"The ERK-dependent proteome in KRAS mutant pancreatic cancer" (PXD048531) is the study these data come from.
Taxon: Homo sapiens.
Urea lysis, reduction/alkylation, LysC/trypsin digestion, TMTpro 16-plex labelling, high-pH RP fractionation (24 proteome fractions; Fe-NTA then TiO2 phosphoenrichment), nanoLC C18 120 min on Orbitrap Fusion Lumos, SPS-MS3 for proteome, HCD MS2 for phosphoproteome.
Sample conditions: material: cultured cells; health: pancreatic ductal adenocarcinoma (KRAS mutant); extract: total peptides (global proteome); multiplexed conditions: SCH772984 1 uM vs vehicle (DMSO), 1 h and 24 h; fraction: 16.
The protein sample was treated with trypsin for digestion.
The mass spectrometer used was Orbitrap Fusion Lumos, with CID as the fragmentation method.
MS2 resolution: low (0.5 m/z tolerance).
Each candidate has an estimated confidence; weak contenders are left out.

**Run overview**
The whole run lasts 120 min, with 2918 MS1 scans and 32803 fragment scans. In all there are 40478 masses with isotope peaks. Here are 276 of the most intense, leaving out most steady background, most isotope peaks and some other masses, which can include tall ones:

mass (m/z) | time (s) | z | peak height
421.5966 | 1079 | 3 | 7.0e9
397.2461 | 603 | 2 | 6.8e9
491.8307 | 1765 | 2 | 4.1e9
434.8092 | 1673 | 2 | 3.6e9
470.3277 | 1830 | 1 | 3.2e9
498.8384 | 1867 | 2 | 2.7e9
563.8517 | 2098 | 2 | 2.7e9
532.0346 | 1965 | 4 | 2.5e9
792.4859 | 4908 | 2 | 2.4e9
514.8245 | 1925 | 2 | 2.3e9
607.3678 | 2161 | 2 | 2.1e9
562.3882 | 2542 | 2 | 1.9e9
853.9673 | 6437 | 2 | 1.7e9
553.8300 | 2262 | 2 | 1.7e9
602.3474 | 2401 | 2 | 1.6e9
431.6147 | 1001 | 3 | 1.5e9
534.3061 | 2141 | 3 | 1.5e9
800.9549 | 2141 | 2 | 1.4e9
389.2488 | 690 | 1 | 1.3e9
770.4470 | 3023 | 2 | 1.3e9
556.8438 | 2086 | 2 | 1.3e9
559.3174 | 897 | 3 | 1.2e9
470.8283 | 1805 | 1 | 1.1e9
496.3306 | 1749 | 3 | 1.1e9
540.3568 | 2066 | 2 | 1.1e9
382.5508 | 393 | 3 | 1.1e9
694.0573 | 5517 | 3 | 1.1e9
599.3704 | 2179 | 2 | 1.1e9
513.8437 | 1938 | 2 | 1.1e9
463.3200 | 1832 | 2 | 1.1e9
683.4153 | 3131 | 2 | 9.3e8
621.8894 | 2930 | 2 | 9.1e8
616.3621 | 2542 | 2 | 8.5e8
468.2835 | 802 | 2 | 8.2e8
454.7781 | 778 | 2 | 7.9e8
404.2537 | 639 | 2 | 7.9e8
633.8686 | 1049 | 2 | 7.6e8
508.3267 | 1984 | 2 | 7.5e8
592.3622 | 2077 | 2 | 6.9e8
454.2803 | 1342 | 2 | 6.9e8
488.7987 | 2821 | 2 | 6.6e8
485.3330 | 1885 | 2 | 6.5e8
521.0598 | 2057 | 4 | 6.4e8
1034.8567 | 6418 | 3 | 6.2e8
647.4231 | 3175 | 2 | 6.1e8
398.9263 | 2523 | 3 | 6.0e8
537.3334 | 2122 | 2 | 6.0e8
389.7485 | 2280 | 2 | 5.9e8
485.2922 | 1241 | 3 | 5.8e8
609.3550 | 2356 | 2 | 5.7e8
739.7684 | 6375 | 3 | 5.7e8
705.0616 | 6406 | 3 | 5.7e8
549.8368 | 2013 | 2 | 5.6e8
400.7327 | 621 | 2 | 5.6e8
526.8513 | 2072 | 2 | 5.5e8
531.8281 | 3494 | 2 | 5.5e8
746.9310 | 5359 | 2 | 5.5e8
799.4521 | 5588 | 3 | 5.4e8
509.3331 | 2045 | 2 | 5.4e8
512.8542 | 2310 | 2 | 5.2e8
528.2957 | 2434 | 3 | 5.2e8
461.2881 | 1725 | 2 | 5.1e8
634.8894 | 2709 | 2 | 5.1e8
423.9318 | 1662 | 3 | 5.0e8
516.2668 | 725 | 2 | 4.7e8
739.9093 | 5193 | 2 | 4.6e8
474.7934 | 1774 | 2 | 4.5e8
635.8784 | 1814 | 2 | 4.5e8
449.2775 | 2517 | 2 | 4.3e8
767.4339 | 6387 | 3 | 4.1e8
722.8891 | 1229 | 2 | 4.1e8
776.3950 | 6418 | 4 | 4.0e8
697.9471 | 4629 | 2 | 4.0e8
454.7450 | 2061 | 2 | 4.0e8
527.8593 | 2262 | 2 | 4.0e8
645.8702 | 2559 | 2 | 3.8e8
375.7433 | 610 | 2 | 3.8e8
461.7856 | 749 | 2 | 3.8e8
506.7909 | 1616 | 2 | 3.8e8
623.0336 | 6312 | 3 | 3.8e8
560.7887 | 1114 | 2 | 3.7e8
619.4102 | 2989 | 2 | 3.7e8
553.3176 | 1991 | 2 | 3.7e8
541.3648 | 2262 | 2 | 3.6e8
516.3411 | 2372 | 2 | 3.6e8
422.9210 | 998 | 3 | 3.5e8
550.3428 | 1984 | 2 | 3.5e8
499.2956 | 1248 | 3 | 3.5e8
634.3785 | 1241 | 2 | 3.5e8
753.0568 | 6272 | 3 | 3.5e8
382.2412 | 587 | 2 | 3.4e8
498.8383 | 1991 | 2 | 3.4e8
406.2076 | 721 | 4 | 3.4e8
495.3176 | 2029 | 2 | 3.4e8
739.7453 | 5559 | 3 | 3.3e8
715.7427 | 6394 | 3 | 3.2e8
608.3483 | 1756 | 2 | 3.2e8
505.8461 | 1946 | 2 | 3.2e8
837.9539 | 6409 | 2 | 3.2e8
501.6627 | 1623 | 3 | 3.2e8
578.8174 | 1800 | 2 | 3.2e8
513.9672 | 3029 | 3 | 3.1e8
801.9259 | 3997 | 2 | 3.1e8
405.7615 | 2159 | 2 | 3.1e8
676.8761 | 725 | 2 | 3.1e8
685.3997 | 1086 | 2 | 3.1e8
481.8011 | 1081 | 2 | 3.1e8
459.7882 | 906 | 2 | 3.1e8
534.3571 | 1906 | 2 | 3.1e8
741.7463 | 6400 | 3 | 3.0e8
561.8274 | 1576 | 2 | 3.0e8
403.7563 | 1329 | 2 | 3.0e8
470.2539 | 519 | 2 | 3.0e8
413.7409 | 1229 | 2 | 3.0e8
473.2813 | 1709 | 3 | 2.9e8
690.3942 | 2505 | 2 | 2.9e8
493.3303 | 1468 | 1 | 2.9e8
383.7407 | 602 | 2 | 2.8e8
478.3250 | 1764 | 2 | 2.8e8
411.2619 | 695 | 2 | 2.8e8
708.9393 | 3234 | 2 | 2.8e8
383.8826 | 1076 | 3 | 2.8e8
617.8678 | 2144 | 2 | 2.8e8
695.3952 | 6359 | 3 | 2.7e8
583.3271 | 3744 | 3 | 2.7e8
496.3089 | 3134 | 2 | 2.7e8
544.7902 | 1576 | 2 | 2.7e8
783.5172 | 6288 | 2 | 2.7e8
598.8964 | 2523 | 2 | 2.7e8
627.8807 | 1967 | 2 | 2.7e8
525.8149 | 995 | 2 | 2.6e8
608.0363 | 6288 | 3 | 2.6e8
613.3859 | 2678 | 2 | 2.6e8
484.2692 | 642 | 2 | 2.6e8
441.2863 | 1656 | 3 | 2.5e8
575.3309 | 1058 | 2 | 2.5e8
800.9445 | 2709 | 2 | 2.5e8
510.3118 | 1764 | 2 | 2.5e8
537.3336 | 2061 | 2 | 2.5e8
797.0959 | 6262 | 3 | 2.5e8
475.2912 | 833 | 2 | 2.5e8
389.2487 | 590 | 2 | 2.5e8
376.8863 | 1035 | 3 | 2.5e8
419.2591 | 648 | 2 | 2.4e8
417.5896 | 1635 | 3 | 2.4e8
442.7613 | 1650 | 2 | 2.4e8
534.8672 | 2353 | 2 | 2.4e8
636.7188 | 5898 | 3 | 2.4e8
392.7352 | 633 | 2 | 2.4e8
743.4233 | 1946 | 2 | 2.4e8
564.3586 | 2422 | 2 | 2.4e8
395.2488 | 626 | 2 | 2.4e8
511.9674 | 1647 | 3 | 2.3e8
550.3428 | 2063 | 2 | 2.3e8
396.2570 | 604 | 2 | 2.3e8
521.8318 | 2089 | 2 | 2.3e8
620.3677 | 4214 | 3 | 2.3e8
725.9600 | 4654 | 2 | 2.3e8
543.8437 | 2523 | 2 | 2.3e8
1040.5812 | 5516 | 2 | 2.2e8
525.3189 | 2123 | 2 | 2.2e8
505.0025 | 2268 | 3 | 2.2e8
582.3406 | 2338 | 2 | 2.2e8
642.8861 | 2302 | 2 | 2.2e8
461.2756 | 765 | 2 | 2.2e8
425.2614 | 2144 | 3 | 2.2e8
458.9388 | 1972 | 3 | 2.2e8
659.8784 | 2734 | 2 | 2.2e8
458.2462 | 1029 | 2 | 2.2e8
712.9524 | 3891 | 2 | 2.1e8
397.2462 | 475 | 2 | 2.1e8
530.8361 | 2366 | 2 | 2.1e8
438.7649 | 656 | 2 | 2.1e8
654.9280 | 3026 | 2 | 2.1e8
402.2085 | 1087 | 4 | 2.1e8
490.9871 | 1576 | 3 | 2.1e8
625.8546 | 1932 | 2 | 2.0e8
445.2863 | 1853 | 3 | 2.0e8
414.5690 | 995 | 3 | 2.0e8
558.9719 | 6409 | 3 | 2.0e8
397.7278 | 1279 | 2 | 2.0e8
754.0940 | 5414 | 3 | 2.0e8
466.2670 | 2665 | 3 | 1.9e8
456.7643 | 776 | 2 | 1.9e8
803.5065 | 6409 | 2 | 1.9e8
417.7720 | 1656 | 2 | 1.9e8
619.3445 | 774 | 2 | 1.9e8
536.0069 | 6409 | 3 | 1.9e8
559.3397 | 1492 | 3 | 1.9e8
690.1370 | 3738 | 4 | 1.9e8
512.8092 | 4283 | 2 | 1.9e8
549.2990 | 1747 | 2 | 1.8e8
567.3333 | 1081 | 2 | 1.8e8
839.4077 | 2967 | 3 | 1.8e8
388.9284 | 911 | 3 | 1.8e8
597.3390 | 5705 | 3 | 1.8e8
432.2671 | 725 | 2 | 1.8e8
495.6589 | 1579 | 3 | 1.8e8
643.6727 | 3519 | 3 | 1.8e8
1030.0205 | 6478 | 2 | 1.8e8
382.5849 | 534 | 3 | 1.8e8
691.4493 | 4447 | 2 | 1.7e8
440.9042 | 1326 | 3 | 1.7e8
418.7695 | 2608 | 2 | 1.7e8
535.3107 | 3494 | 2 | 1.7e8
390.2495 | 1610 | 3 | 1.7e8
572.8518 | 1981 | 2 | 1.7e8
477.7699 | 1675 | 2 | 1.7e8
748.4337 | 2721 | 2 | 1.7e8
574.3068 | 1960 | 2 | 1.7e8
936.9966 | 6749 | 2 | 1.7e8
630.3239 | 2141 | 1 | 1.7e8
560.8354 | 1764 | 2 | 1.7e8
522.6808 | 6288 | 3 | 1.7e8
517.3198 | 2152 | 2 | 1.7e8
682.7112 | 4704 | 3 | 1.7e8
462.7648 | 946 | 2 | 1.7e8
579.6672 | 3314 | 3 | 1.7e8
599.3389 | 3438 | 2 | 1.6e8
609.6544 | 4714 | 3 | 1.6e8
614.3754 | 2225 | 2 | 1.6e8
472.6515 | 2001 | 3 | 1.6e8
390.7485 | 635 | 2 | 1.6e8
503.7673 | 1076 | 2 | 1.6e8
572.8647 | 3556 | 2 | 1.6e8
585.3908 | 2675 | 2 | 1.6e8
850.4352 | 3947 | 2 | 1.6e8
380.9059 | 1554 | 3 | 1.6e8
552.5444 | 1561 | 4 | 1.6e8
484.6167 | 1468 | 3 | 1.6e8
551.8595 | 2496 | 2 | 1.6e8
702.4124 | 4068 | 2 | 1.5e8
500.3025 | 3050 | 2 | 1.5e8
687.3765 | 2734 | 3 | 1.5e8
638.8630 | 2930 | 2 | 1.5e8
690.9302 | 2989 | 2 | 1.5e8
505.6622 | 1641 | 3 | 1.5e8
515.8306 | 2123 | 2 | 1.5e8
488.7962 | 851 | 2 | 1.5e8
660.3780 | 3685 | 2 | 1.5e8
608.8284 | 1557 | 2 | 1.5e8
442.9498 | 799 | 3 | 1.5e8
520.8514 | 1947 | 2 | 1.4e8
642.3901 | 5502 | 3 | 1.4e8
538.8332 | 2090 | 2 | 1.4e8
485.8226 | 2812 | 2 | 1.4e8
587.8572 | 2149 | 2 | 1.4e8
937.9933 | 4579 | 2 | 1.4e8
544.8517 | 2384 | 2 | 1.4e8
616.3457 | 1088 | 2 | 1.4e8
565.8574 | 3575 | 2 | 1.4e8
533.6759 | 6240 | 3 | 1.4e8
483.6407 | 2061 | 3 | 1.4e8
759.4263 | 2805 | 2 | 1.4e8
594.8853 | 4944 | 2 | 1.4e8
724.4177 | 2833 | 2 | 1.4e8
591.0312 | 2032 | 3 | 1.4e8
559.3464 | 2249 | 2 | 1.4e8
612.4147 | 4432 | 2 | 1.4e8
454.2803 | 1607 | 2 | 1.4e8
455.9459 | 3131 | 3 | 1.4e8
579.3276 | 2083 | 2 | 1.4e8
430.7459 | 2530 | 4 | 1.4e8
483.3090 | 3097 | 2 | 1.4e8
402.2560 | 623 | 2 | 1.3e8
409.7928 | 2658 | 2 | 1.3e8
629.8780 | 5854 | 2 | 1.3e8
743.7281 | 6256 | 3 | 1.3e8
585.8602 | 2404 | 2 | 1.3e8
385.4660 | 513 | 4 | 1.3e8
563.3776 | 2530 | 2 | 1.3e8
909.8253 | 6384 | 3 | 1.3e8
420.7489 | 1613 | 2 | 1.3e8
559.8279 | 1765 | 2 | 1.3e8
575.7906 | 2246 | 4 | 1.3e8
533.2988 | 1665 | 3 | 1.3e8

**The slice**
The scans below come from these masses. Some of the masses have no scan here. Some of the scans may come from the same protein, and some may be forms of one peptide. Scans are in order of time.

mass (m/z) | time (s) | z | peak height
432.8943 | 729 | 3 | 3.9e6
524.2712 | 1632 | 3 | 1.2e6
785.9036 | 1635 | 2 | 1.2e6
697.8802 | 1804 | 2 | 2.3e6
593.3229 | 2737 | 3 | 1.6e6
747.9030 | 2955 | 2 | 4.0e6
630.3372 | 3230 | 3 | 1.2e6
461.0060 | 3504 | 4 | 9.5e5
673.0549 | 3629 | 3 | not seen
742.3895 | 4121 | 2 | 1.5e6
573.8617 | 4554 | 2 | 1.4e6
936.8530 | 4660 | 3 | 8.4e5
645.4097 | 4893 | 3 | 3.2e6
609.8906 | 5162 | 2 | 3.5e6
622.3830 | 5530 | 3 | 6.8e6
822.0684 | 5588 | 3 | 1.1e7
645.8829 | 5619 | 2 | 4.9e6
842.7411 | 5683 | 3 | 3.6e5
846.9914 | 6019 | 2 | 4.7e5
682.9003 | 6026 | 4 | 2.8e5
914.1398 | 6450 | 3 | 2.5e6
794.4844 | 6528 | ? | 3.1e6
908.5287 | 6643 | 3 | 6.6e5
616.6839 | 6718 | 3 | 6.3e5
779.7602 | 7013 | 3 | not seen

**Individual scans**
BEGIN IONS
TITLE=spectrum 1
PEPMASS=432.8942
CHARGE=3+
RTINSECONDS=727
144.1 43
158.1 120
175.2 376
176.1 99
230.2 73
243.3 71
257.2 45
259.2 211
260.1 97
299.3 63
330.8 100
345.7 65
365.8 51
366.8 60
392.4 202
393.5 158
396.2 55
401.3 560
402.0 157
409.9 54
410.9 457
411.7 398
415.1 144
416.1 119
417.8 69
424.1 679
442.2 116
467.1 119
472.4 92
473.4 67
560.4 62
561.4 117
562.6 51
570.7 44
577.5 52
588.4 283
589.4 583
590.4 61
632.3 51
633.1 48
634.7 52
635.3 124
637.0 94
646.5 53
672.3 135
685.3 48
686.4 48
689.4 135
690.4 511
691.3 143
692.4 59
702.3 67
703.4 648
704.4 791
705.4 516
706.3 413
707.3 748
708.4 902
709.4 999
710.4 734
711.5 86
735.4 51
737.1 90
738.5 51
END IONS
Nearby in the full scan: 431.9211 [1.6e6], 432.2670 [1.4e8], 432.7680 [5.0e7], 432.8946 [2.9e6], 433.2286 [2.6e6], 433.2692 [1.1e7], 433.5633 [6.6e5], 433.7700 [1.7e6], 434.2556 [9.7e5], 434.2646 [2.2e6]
Marked peaks:
* 158.1 = y1-NH3
* 175.2 = y1
* 330.8 = b3++
* 442.2 = b1
* 467.1 = y3
* 632.3 = a3
Ranking: {"(+304.21)-HAM(+15.99)AVYER": "90%"}
Source protein: Pre-mRNA-splicing factor SYF1 (XAB2, Q9HCS7)

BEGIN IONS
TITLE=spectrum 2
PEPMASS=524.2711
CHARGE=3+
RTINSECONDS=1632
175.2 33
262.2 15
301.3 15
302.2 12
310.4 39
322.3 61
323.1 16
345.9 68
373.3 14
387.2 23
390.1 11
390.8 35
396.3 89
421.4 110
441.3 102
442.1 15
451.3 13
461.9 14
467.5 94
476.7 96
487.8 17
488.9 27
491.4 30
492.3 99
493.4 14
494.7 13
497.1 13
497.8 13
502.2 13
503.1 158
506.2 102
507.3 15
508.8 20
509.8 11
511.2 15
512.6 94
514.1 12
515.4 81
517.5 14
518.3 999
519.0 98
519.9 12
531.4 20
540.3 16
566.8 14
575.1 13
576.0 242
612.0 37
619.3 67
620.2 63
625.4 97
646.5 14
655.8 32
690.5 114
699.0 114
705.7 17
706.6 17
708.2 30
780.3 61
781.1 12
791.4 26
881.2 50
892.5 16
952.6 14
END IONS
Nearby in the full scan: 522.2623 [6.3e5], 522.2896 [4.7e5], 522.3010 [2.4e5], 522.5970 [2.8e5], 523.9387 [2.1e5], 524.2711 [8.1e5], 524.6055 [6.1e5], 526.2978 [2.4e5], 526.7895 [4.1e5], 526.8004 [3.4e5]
Marked peaks:
* 175.2 = y1
* 322.3 = y2
* 387.2 = b6-H2O++
* 390.8 = y6++
* 396.3 = b6++
* 421.4 = y3
* 441.3 = y7++
* 467.5 = b7-H2O++
* 476.7 = y8++ or b7++
* 492.3 = y4 or a3
* 518.3 = parent-H2O+++
* 576.0 = b9++
* 619.3 = b4
* 625.4 = b10++
* 690.5 = b5
* 699.0 = b11++
* 780.3 = y6
* 781.1 = y6 iso1
* 791.4 = b6
Ranking: {"(+304.21)-AGSVATC(+57.02)QAVM(+15.99)R": "99%"}
Source protein: Pre-mRNA-processing factor 6 (PRPF6, O94906)

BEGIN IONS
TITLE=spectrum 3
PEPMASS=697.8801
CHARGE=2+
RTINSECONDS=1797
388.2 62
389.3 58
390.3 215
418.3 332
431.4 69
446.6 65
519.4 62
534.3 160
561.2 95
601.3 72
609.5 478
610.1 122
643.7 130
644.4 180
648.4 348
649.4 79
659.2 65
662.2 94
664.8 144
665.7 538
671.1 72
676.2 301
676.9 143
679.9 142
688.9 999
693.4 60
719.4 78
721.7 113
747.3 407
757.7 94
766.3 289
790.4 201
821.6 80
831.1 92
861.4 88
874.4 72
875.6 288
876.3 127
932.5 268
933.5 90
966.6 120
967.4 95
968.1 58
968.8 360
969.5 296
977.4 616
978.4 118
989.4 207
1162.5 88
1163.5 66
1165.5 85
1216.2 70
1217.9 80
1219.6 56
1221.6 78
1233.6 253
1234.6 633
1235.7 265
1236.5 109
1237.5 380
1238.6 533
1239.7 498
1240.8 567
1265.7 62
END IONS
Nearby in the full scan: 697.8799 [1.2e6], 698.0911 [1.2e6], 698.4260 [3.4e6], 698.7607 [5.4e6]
Marked peaks:
* 388.2 = y4-H2O
* 390.3 = a1
* 418.3 = b1
* 519.4 = b2
* 534.3 = y6
* 648.4 = b3
* 649.4 = b3 iso1
* 659.2 = y8-NH3
* 676.2 = y8
* 688.9 = parent-H2O++
* 719.4 = b4
* 747.3 = y9
* 790.4 = b5
* 861.4 = b6
* 876.3 = y10
* 932.5 = b7
* 933.5 = b7 iso1
* 977.4 = y11
* 978.4 = y11 iso1
* 989.4 = b8
Ranking: {"(+304.21)-LTEAAAAGSGSR": "99%"}
Source protein: Very-long-chain (3R)-3-hydroxyacyl-CoA dehydratase 1 (HACD1, B0YJ81)

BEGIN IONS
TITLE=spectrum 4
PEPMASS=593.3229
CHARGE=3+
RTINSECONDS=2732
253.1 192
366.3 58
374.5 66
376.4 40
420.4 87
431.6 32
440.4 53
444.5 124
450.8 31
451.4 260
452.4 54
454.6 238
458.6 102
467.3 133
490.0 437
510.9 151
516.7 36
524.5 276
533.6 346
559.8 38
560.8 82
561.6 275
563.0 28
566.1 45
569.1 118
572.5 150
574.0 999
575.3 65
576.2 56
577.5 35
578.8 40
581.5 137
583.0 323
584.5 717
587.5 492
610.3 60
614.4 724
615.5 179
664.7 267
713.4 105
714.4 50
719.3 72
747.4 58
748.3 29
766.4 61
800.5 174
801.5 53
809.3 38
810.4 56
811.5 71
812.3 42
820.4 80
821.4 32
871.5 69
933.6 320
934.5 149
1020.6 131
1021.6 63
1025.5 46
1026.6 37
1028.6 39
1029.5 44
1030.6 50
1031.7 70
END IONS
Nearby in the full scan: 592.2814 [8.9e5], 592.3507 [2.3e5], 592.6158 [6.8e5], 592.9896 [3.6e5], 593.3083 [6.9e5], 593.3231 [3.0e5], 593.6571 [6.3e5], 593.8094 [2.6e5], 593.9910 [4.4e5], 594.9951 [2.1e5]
Marked peaks:
* 451.4 = y1
* 452.4 = y1 iso1
* 454.6 = b5++
* 490.0 = b6++
* 524.5 = b7-H2O++
* 533.6 = b7++
* 574.0 = b8-H2O++
* 583.0 = b8++
* 584.5 = y7++
* 587.5 = parent-H2O+++
* 610.3 = b3
* 614.4 = y2
* 615.5 = y2 iso1
* 664.7 = b9++
* 713.4 = y3
* 714.4 = y3 iso1
* 747.4 = b4
* 748.3 = b4 iso1
* 800.5 = y4
* 801.5 = y4 iso1
* 871.5 = y5
* 1031.7 = y6
Ranking: {"(+304.21)-SFAHC(+57.02)ASVYK(+304.21)": "99%"}
Source protein: Mitochondrial Rho GTPase 2 (RHOT2, Q8IXI1)

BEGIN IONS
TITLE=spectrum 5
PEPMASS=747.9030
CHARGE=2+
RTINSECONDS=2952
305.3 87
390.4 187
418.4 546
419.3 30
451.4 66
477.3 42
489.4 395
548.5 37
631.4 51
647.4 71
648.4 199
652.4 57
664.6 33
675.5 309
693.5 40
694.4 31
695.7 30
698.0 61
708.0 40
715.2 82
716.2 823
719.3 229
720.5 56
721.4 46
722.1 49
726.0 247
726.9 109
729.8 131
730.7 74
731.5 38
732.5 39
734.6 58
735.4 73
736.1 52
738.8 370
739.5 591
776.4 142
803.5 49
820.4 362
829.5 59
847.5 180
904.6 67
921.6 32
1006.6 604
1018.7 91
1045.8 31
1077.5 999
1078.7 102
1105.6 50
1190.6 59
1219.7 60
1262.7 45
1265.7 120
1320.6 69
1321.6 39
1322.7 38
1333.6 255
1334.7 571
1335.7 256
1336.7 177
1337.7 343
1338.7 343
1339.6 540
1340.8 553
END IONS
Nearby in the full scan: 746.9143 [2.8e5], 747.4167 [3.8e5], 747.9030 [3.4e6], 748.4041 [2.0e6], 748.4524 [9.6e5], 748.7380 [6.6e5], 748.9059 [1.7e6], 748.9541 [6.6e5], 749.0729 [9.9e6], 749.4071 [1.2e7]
Marked peaks:
* 390.4 = a1 or y3
* 418.4 = b1
* 419.3 = b1 iso1
* 477.3 = y4
* 489.4 = b2
* 631.4 = y6-NH3
* 647.4 = a3
* 648.4 = y6
* 675.5 = b3
* 719.3 = y7
* 720.5 = y7 iso1
* 738.8 = parent-H2O++
* 776.4 = b4
* 803.5 = y8-NH3
* 820.4 = y8
* 829.5 = b5-H2O
* 847.5 = b5
* 904.6 = b6
* 1006.6 = y9
* 1018.7 = b7
* 1077.5 = y10
* 1078.7 = y10 iso1
* 1105.6 = b8
* 1219.7 = b9
* 1320.6 = b10
* 1321.6 = b10 iso1
Ranking: {"(+304.21)-LAWTAGNSNTR": "99%"}
Source protein: Non-selective voltage-gated ion channel VDAC1 (VDAC1, P21796)

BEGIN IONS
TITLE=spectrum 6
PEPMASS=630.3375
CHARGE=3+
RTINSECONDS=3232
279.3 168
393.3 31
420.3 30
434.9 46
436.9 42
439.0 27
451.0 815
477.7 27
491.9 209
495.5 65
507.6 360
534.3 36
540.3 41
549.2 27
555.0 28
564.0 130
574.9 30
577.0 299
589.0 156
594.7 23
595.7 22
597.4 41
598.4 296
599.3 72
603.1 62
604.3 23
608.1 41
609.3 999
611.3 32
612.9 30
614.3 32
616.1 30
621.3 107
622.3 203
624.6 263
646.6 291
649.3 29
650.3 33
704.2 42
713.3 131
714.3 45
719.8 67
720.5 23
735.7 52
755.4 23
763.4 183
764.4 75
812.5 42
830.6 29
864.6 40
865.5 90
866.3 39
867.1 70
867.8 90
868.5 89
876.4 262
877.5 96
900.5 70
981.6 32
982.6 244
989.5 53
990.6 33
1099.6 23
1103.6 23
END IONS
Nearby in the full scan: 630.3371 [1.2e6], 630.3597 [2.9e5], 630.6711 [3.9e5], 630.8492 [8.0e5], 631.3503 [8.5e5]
Marked peaks:
* 420.3 = b1
* 451.0 = b5++
* 495.5 = y5++
* 507.6 = b6++
* 549.2 = b2
* 564.0 = y6++
* 589.0 = b7++
* 598.4 = y2
* 599.3 = y2 iso1
* 622.3 = a3
* 624.6 = parent-H2O+++
* 646.6 = b8++
* 650.3 = b3
* 713.3 = y3
* 714.3 = y3 iso1
* 719.8 = b9++
* 763.4 = b4
* 764.4 = b4 iso1
* 876.4 = y4
* 877.5 = y4 iso1
* 900.5 = b5
* 989.5 = y5
* 990.6 = y5 iso1
Ranking: {"(+304.21)-DETIHIYDM(+15.99)K(+304.21)": "99%"}
Source protein: p21-activated protein kinase-interacting protein 1 (PAK1IP1, Q9NWT1)

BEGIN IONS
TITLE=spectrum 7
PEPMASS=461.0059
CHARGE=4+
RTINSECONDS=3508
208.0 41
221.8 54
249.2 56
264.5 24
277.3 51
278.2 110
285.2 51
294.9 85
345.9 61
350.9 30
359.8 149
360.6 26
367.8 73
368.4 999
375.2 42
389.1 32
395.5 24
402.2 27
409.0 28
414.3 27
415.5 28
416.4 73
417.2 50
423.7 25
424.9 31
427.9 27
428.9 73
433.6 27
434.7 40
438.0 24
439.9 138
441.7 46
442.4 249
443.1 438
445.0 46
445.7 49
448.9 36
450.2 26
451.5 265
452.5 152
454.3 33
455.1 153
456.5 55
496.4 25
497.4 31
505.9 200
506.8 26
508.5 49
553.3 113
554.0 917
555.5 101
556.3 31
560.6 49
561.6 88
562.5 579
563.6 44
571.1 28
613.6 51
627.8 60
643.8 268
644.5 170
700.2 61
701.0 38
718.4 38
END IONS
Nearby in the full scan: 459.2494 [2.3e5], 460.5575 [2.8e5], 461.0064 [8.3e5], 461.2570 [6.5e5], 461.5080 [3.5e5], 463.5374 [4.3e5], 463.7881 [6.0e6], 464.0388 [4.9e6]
Marked peaks:
* 294.9 = y2++
* 359.8 = b3++
* 368.4 = y3++
* 442.4 = b1
* 451.5 = y1
* 505.9 = y5++
* 554.0 = b6++
* 555.5 = b2
* 556.3 = b2 iso1
* 562.5 = y6++
* 643.8 = y7++
Ranking: {"(+304.21)-HLYIC(+57.02)DFHK(+304.21)": "99%"}
Source protein: Histone deacetylase complex subunit SAP30L (SAP30L, Q9HAJ7)

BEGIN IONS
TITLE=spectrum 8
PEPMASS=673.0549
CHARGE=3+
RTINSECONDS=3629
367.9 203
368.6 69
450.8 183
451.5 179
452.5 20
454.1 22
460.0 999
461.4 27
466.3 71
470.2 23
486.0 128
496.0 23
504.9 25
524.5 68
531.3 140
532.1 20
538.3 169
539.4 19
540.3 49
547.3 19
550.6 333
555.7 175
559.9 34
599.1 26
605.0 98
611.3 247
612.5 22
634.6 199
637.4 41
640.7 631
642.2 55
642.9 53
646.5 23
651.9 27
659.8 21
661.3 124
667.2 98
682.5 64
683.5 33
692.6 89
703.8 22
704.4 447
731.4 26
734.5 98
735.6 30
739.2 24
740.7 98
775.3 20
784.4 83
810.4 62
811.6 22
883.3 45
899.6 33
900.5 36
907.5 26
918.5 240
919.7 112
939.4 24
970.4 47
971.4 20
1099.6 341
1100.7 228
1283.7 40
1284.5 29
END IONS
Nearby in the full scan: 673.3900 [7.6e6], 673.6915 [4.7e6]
Marked peaks:
* 367.9 = y4++
* 451.5 = y1
* 452.5 = y1 iso1
* 460.0 = y6++
* 486.0 = b7++
* 524.5 = y7++
* 538.3 = y2
* 539.4 = y2 iso1
* 550.6 = b8++
* 559.9 = y8++
* 637.4 = y3
* 667.2 = parent-H2O+++
* 692.6 = y11++
* 734.5 = y4
* 735.6 = y4 iso1
* 740.7 = b12++ or y12-NH3++
* 784.4 = b13++
* 810.4 = b5-H2O
* 811.6 = b5-H2O iso1
* 899.6 = b6
* 900.5 = y6-H2O
* 918.5 = y6
* 1099.6 = b8
* 1100.7 = b8 iso1
* 1283.7 = b10
Ranking: {"(+304.21)-ESLPPAAEPSPVSK(+304.21)": "99%"}
Source protein: p21-activated protein kinase-interacting protein 1 (PAK1IP1, Q9NWT1)

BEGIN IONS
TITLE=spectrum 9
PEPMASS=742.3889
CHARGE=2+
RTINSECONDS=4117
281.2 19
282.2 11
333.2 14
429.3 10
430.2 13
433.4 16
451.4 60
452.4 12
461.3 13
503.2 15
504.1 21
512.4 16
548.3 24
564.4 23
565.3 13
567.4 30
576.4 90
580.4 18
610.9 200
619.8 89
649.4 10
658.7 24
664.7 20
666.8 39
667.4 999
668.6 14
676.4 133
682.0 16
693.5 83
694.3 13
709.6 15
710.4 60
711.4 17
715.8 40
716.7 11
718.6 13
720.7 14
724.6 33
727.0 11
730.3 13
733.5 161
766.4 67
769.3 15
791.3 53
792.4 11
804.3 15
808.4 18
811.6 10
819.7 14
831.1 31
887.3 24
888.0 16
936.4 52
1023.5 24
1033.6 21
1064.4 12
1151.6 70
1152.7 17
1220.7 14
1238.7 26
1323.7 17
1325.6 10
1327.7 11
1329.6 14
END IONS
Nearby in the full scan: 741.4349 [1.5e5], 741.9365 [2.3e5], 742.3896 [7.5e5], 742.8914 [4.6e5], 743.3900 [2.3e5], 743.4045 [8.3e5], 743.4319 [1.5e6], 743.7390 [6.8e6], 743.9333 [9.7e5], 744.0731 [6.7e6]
Marked peaks:
* 548.3 = y5
* 676.4 = y6
* 693.5 = b4
* 694.3 = b4 iso1
* 733.5 = parent-H2O++
* 791.3 = y7
* 792.4 = y7 iso1
* 936.4 = b6
* 1023.5 = b7
* 1033.6 = y9-H2O
* 1151.6 = b8
* 1152.7 = b8 iso1
* 1238.7 = b9
Ranking: {"(+304.21)-GAFIDQSQSLN": "99%"}
Source protein: Ribonucleoside-diphosphate reductase large subunit (RRM1, P23921)

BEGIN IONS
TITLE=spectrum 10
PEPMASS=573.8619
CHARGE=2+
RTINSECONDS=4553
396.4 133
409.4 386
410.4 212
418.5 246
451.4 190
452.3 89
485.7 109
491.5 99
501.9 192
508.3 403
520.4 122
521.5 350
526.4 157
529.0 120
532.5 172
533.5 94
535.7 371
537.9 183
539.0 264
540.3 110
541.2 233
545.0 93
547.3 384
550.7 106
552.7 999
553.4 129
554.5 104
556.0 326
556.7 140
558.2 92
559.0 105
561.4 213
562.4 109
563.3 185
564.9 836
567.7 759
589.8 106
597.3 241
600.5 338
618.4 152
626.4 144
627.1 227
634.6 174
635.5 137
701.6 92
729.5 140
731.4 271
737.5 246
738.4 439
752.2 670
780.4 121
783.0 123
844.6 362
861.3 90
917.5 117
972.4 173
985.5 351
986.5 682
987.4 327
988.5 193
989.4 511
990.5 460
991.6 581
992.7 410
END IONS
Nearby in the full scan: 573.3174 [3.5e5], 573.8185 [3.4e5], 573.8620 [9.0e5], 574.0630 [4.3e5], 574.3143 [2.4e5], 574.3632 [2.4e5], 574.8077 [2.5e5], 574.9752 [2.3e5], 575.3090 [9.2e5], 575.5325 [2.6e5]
Marked peaks:
* 418.5 = b1
* 547.3 = b2
* 564.9 = parent-H2O++
* 600.5 = y5
* 618.4 = b3
* 729.5 = y6
* 731.4 = b4
* 844.6 = b5
Ranking: {"(+304.21)-LEALLQR": "90%"}
Source protein: Pre-mRNA-processing factor 6 (PRPF6, O94906) (or a close relative)

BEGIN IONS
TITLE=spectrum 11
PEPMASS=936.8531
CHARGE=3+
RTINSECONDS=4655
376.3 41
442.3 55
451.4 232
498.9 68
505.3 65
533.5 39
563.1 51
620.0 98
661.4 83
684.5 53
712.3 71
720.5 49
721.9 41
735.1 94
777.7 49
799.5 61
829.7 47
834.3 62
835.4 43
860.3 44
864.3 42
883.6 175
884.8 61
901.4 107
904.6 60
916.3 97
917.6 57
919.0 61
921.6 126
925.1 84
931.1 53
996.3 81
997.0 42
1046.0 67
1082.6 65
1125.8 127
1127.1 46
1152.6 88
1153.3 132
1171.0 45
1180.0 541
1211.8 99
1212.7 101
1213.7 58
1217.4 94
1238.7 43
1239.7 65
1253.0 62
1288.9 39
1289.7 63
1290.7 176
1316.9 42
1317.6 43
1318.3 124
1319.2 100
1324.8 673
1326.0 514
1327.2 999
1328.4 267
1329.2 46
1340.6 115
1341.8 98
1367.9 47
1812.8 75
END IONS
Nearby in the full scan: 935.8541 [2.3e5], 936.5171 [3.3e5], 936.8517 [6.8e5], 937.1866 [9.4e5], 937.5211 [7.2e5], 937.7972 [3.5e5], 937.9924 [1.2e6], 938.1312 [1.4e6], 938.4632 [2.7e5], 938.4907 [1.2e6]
Marked peaks:
* 376.3 = b1
* 442.3 = y2++
* 451.4 = y1
* 498.9 = y3++
* 505.3 = b2
* 533.5 = y8+++
* 684.5 = y6++
* 720.5 = b4
* 735.1 = y7++
* 799.5 = y8++
* 834.3 = b5
* 864.3 = y9++
* 883.6 = y2
* 884.8 = y2 iso1
* 917.6 = b6-H2O
* 931.1 = parent-H2O+++
* 1082.6 = b7
* 1125.8 = y4
* 1152.6 = y14++
* 1180.0 = b15++
* 1211.8 = b8
* 1217.4 = y15++
* 1238.7 = y5
* 1340.6 = b9
* 1341.8 = b9 iso1
* 1367.9 = y6
* 1812.8 = b13
Ranking: {"(+304.21)-AESQNTFEETELELK(+304.21)K(+304.21)": "99%"}
Source protein: WD repeat-containing protein 44 (WDR44, Q5JSH3)

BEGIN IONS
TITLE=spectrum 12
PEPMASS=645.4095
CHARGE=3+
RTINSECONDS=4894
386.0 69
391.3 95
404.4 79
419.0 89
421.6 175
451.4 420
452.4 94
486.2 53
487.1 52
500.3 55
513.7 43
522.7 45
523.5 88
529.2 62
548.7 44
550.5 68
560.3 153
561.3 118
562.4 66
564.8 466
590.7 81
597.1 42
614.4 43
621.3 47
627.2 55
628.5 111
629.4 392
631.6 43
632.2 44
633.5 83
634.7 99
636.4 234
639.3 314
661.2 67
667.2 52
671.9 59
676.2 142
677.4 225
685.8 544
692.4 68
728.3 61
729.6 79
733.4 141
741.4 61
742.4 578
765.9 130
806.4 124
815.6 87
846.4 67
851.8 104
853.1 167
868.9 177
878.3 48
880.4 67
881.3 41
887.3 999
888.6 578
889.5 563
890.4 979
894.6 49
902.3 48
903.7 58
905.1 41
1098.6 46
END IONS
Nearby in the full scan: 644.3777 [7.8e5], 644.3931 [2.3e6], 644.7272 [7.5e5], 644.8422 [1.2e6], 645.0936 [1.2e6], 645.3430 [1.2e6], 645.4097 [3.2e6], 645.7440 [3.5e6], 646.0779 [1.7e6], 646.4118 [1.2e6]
Marked peaks:
* 404.4 = b1
* 419.0 = b2++
* 451.4 = y1
* 452.4 = y1 iso1
* 564.8 = b4++
* 629.4 = b5++
* 639.3 = parent-H2O+++
* 677.4 = y3
* 685.8 = b6++
* 733.4 = b7-H2O++
* 742.4 = b7++
* 765.9 = y7++
* 806.4 = y4
* 1098.6 = y6
Ranking: {"(+304.21)-VK(+304.21)YEELLK(+304.21)": "99%"}
Source protein: Cerebellar degeneration-related protein 2 (CDR2, Q01850)

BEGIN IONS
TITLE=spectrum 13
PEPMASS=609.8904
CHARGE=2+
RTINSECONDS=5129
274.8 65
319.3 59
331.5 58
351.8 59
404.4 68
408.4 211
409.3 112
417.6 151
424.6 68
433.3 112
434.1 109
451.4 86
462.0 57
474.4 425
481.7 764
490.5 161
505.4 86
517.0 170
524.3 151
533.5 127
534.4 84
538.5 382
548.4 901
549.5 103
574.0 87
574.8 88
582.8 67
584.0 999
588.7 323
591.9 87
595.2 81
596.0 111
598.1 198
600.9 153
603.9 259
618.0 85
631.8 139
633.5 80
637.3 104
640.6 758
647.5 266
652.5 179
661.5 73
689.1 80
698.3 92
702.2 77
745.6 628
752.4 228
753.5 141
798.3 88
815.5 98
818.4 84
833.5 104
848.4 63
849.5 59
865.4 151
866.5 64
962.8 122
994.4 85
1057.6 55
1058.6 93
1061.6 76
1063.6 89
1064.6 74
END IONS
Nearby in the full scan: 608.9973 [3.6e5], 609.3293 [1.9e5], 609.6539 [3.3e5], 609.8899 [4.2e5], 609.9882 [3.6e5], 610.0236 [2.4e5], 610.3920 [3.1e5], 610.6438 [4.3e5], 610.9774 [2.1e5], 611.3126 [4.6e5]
Marked peaks: -
Ranking: unassigned

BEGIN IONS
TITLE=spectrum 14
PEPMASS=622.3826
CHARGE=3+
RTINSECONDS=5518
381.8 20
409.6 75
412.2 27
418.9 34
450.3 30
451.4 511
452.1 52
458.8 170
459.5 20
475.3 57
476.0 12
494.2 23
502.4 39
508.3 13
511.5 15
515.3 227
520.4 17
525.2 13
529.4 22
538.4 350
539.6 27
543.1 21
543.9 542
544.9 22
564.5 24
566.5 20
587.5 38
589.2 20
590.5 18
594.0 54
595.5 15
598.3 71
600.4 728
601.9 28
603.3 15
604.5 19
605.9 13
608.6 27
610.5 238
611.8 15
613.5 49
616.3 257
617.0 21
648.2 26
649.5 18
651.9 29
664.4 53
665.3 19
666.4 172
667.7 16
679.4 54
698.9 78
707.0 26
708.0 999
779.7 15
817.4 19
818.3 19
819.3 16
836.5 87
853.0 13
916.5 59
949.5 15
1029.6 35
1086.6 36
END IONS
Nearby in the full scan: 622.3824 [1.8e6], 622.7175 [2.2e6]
Marked peaks:
* 451.4 = y1
* 458.8 = b6++
* 475.3 = y6++
* 515.3 = b7++
* 538.4 = y2
* 539.6 = y2 iso1
* 543.9 = b8++
* 600.4 = b9++
* 616.3 = parent-H2O+++
* 664.4 = b10++
* 666.4 = y3
* 698.9 = b11-H2O++
* 708.0 = b11++
* 836.5 = y5
* 916.5 = b6
* 1029.6 = b7
* 1086.6 = b8
Ranking: {"(+304.21)-NADVIVLGLQSK(+304.21)": "99%"}
Source protein: Actin filament-associated protein 1-like 2 (AFAP1L2, Q8N4X5)

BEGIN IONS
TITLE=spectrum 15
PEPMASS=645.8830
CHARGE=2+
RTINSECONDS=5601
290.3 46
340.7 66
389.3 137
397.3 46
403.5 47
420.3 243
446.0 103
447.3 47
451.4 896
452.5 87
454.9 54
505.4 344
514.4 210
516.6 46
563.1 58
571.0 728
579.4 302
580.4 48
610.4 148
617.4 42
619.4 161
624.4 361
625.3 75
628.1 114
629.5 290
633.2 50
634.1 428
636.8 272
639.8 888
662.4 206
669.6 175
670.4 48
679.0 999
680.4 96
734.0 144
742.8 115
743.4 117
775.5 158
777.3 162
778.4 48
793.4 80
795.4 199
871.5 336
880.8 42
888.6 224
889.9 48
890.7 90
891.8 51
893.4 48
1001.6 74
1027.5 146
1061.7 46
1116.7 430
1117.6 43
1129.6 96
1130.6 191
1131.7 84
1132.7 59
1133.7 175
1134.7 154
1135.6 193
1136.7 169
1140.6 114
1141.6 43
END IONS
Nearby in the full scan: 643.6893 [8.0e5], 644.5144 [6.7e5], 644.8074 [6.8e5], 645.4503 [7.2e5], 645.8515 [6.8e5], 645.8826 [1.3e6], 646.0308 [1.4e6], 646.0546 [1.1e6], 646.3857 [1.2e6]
Marked peaks:
* 290.3 = y2
* 420.3 = b1
* 505.4 = a2
* 629.5 = y5
* 636.8 = parent-H2O++
* 662.4 = b3
* 775.5 = b4
* 871.5 = y7
* 888.6 = b5
* 1001.6 = b6
* 1116.7 = b7
* 1117.6 = b7 iso1
Ranking: {"(+304.21)-DLELLLDR": "98%"}
Source protein: Lymphoid-specific helicase (HELLS, Q9NRZ9) (or a close relative)

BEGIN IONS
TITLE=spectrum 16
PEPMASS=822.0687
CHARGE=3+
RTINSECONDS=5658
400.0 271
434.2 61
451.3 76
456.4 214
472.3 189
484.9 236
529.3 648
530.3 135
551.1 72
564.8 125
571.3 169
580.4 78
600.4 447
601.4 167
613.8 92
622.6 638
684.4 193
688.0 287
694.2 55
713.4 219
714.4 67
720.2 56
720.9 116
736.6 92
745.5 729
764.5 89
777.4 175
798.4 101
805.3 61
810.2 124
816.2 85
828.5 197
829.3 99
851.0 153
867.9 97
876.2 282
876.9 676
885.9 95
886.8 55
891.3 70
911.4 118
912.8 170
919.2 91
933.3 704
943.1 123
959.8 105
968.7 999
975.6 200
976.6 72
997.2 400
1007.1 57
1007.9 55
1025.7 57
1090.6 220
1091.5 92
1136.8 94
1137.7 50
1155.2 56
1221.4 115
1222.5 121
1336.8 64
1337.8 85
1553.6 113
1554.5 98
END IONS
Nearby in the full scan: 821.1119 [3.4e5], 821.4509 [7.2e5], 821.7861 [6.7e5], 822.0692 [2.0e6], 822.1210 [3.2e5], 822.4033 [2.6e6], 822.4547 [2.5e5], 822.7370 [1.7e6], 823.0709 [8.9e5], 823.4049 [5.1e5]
Marked peaks:
* 400.0 = b4++
* 434.2 = b1
* 456.4 = b5++
* 472.3 = y4
* 484.9 = b6++
* 529.3 = y5
* 530.3 = y5 iso1
* 564.8 = b7++
* 571.3 = b2
* 600.4 = y6
* 601.4 = y6 iso1
* 622.6 = b8++
* 684.4 = b3
* 688.0 = b9++
* 713.4 = y7
* 714.4 = y7 iso1
* 745.5 = b10++
* 777.4 = y14++
* 798.4 = b4
* 816.2 = parent-H2O+++
* 828.5 = y8
* 829.3 = y8 iso1
* 867.9 = b12-NH3++ or b12-H2O++
* 911.4 = b5
* 933.3 = b13++
* 968.7 = b14++
* 975.6 = y9
* 976.6 = y9 iso1
* 997.2 = b15++
* 1007.1 = y18-H2O++
* 1090.6 = y10
* 1091.5 = y10 iso1
* 1336.8 = y12
* 1553.6 = y14
* 1554.5 = y14 iso1
Ranking: {"(+304.21)-EHINLGC(+57.02)DMDFDIAGPSIR": "99%"}
Source protein: Non-selective voltage-gated ion channel VDAC1 (VDAC1, P21796)

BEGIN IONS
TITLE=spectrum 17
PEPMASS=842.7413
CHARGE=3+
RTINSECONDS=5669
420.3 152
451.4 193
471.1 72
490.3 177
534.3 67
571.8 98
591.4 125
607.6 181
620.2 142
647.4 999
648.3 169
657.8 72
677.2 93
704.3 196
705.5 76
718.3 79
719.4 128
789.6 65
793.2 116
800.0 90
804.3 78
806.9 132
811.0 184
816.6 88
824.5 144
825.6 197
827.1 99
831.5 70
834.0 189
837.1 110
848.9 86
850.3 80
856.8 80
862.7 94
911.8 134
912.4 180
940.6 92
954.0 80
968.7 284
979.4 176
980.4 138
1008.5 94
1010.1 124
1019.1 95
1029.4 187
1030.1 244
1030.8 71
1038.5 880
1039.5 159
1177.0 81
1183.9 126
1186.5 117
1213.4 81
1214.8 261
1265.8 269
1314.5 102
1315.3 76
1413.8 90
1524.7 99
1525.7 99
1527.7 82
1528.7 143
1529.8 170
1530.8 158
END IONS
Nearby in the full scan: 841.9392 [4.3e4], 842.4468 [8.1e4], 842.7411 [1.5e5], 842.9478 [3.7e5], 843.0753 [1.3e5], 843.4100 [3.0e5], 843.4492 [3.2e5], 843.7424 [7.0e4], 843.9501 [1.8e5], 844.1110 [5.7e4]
Marked peaks:
* 471.1 = y7++
* 490.3 = y3
* 591.4 = y4
* 620.2 = b3
* 657.8 = y10++
* 704.3 = y5
* 705.5 = y5 iso1
* 719.4 = b4
* 850.3 = b5
* 862.7 = b12++
* 912.4 = b13++
* 940.6 = y7
* 954.0 = y15++
* 968.7 = b14++
* 979.4 = b6
* 980.4 = b6 iso1
* 1010.1 = b15-H2O++
* 1019.1 = b15++
* 1177.0 = b17++
* 1213.4 = b8
Ranking: {"(+304.21)-EADVMEYAVNC(+57.02)HVITWER": "99%"}
Source protein: Phosphatidylserine synthase 1 (PTDSS1, P48651)

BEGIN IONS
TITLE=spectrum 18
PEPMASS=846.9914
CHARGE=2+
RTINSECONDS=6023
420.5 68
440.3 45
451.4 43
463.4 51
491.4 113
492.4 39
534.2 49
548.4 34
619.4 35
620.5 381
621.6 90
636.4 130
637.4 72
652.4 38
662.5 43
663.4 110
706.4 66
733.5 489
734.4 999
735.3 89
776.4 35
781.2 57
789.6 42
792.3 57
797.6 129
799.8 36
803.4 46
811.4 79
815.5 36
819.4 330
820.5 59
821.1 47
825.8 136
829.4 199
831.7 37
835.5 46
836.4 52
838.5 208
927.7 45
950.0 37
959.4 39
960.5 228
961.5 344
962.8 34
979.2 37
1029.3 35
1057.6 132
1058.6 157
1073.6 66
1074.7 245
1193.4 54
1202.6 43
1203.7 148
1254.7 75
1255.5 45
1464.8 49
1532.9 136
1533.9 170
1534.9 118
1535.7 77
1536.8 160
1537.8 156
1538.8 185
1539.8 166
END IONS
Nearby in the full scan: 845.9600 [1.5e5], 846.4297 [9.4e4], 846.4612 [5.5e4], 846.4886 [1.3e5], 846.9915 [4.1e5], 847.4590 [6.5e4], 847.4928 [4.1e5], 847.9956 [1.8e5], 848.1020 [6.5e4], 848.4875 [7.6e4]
Marked peaks:
* 440.3 = y4
* 463.4 = a1
* 491.4 = b1
* 492.4 = b1 iso1
* 619.4 = y6-NH3
* 620.5 = b2
* 621.6 = b2 iso1
* 636.4 = y6
* 637.4 = y6 iso1
* 733.5 = b3
* 960.5 = y9
* 1057.6 = b6
* 1073.6 = y10
* 1202.6 = y11
Ranking: {"(+304.21)-WELPQVPVPAPR": "99%"}
Source protein: Rho GTPase-activating protein 27 (ARHGAP27, Q6ZUM4)

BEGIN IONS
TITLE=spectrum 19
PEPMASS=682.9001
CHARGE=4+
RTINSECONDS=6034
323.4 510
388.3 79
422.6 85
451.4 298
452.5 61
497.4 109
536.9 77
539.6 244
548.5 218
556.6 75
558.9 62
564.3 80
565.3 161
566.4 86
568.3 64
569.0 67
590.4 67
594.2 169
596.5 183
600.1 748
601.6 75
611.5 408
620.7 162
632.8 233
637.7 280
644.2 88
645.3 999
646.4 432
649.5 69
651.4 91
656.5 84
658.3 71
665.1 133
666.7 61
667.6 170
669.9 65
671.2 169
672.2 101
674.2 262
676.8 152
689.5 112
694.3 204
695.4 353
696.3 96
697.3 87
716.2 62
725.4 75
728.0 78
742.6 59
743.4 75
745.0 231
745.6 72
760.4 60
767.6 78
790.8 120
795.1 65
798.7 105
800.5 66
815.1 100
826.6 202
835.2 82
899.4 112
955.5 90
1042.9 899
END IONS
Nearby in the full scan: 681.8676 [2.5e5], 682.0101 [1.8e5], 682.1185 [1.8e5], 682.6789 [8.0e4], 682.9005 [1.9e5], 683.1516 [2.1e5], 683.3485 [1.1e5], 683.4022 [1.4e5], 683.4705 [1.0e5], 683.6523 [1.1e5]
Marked peaks:
* 323.4 = y3++
* 451.4 = y1
* 452.5 = y1 iso1
* 497.4 = b4
* 539.6 = y4++
* 548.5 = y2
* 565.3 = b7++
* 645.3 = y3
* 646.4 = y3 iso1
* 695.4 = b12+++
* 745.0 = b10++ or y11+++
* 800.5 = y8++
* 815.1 = y13+++
* 826.6 = b11++
* 1042.9 = b12++
Ranking: {"(+42.01)-MLPLSIK(+304.21)DDEYK(+304.21)PPK(+304.21)": "99%"}
Source protein: Zinc transporter 7 (SLC30A7, Q8NEW0)

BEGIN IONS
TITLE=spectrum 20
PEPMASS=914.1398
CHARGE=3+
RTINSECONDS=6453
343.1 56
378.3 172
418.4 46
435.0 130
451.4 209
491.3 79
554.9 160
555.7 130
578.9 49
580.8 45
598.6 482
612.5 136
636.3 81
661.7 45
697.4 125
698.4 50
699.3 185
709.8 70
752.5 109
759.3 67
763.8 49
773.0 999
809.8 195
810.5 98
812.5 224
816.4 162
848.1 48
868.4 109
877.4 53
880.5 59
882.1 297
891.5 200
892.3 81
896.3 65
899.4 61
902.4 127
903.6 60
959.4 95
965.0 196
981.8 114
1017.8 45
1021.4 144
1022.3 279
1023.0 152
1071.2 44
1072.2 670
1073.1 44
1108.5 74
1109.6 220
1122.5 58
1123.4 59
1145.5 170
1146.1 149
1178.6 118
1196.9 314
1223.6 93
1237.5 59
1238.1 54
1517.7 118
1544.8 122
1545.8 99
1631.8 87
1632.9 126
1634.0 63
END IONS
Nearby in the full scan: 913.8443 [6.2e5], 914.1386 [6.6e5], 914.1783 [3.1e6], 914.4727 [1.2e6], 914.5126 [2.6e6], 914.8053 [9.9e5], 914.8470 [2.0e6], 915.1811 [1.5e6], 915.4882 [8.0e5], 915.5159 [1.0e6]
Marked peaks:
* 418.4 = b1
* 451.4 = y1
* 554.9 = y7++
* 578.9 = b7++
* 598.6 = y2
* 612.5 = y8++
* 709.8 = b9++
* 759.3 = b10++
* 812.5 = y4
* 965.0 = b14++
* 1021.4 = b15++
* 1072.2 = b16++
* 1145.5 = b17++
* 1223.6 = y8
* 1517.7 = b10
* 1632.9 = b11
* 1634.0 = b11 iso1
Ranking: {"(+304.21)-LC(+57.02)YGLNMDFVDPAQITM(+15.99)K(+304.21)": "90%"}
Source protein: Ribonucleoside-diphosphate reductase large subunit (RRM1, P23921)

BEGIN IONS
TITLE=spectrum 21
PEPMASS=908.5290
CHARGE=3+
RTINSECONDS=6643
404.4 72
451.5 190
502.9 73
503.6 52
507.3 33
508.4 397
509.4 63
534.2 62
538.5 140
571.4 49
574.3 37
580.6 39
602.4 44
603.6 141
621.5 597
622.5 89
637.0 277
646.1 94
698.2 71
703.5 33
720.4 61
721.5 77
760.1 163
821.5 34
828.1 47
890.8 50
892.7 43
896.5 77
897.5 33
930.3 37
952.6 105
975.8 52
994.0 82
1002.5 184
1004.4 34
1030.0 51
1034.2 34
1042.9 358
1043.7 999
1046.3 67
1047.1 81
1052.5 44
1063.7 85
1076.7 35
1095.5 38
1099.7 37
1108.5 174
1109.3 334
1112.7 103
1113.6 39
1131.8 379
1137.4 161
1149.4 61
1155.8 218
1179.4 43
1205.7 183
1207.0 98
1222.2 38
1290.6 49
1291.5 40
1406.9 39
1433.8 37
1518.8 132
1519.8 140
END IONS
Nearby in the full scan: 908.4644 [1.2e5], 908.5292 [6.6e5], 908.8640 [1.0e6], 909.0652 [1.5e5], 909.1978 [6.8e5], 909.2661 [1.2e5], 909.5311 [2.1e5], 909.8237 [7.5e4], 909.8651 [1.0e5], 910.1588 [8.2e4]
Marked peaks:
* 404.4 = b1
* 451.5 = y1
* 508.4 = y2
* 509.4 = y2 iso1
* 603.6 = y9++ or y3-H2O
* 621.5 = y3
* 622.5 = y3 iso1
* 646.1 = b9++
* 720.4 = y4
* 760.1 = b11++
* 821.5 = y5
* 892.7 = y6
* 975.8 = b6
* 994.0 = b16-H2O++ or b16-NH3++
* 1002.5 = b16++
* 1042.9 = b17-H2O++
* 1076.7 = b7
* 1099.7 = b18-H2O++
* 1108.5 = y8 or b18++
* 1137.4 = b19++
* 1205.7 = y9
* 1433.8 = y11
* 1518.8 = b11
* 1519.8 = b11 iso1
Ranking: {"(+304.21)-VPDVLFTTIDLPTDATVIGK(+304.21)": "99%"}
Source protein: C2 domain-containing protein 5 (C2CD5, Q86YS7)

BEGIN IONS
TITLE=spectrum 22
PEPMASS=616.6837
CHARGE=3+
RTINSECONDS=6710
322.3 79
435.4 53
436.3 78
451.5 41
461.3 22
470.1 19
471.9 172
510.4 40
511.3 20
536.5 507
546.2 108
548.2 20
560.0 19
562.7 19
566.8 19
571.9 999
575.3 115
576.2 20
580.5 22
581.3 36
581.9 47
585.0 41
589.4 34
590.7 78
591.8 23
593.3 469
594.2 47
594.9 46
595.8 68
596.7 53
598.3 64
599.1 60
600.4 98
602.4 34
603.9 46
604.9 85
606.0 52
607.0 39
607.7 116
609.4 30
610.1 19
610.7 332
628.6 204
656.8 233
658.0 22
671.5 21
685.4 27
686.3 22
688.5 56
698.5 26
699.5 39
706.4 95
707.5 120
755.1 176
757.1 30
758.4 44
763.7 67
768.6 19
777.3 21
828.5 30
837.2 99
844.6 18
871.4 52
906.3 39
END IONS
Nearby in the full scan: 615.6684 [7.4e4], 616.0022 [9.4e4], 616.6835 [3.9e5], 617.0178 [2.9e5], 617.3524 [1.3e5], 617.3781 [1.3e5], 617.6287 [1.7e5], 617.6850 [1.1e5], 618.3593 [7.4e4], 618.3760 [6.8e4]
Marked peaks:
* 322.3 = y2
* 435.4 = y3
* 471.9 = b6++
* 536.5 = y4 or b7++
* 546.2 = y10++
* 571.9 = b8++
* 575.3 = y5-H2O
* 576.2 = y5-H2O iso1
* 593.3 = y5
* 594.2 = y5 iso1
* 610.7 = parent-H2O+++
* 628.6 = b9++
* 656.8 = b10++
* 706.4 = y6
* 707.5 = b11++
* 755.1 = b12-H2O++
* 758.4 = b4
Ranking: {"(+304.21)-PWIGLAEALGTLM(+15.99)R": "99%"}
Source protein: D-3-phosphoglycerate dehydrogenase (PHGDH, O43175)

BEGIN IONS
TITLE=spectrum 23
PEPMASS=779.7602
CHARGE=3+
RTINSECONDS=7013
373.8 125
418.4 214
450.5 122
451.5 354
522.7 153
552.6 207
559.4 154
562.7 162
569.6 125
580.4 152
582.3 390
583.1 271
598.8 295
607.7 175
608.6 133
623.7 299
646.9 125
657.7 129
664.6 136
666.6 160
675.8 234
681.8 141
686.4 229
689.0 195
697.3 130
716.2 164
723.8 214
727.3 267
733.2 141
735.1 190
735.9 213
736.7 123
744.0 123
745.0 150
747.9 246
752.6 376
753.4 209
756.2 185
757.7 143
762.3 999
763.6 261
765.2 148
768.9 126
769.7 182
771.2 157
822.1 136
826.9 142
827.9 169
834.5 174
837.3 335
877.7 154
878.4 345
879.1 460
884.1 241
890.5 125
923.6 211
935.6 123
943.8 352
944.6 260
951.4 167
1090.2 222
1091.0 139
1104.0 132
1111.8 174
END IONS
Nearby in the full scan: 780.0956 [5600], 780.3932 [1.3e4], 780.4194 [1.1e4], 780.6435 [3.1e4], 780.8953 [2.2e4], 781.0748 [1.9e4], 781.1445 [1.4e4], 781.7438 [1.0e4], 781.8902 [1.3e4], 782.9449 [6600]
Marked peaks: -
Ranking: no reliable match

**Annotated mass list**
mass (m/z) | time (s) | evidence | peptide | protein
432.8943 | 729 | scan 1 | (+304.21)-HAM(+15.99)AVYER | XAB2
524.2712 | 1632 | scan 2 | (+304.21)-AGSVATC(+57.02)QAVM(+15.99)R | PRPF6
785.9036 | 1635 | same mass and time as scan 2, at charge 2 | (+304.21)-AGSVATC(+57.02)QAVM(+15.99)R | PRPF6
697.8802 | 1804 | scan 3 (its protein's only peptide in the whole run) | (+304.21)-LTEAAAAGSGSR | HACD1 (rests on one peptide)
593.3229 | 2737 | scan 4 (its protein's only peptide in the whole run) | (+304.21)-SFAHC(+57.02)ASVYK(+304.21) | RHOT2 (rests on one peptide)
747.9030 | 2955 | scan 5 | (+304.21)-LAWTAGNSNTR | VDAC1
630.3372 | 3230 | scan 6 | (+304.21)-DETIHIYDM(+15.99)K(+304.21) | PAK1IP1
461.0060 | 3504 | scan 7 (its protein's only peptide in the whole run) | (+304.21)-HLYIC(+57.02)DFHK(+304.21) | SAP30L (rests on one peptide)
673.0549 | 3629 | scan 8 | (+304.21)-ESLPPAAEPSPVSK(+304.21) | PAK1IP1
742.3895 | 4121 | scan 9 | (+304.21)-GAFIDQSQSLN | RRM1
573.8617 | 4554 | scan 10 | (+304.21)-LEALLQR | PRPF6 (or a close relative)
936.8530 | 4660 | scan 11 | (+304.21)-AESQNTFEETELELK(+304.21)K(+304.21) | WDR44
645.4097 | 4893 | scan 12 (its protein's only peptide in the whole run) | (+304.21)-VK(+304.21)YEELLK(+304.21) | CDR2 (rests on one peptide)
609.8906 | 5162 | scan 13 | not assigned | -
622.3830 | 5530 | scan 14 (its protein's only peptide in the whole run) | (+304.21)-NADVIVLGLQSK(+304.21) | AFAP1L2 (rests on one peptide)
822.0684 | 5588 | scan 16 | (+304.21)-EHINLGC(+57.02)DMDFDIAGPSIR | VDAC1
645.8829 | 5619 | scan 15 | (+304.21)-DLELLLDR | HELLS (or a close relative)
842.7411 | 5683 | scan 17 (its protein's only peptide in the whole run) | (+304.21)-EADVMEYAVNC(+57.02)HVITWER | PTDSS1 (rests on one peptide)
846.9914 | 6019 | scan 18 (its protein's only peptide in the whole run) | (+304.21)-WELPQVPVPAPR | ARHGAP27 (rests on one peptide)
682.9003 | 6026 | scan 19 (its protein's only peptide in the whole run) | (+42.01)-MLPLSIK(+304.21)DDEYK(+304.21)PPK(+304.21) | SLC30A7 (rests on one peptide)
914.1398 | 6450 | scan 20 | (+304.21)-LC(+57.02)YGLNMDFVDPAQITM(+15.99)K(+304.21) | RRM1
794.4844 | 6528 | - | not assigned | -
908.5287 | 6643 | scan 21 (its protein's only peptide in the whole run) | (+304.21)-VPDVLFTTIDLPTDATVIGK(+304.21) | C2CD5 (rests on one peptide)
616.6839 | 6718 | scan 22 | (+304.21)-PWIGLAEALGTLM(+15.99)R | PHGDH
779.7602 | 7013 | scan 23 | not assigned | -

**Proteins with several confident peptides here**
- Scans 2 and 10: 2 peptides of Pre-mRNA-processing factor 6 (PRPF6, O94906). These scans cover residues 516-527 and 593-599 of its 941 residues. 1 of the peptides could also come from a close relative.
- Scans 5 and 16: 2 peptides of Non-selective voltage-gated ion channel VDAC1 (VDAC1, P21796). These scans cover residues 121-139 and 208-218 of its 283 residues.
- Scans 6 and 8: 2 peptides of p21-activated protein kinase-interacting protein 1 (PAK1IP1, Q9NWT1). These scans cover residues 61-70 and 311-324 of its 392 residues.
- Scans 9 and 20: 2 peptides of Ribonucleoside-diphosphate reductase large subunit (RRM1, P23921). These scans cover residues 25-42 and 699-709 of its 792 residues.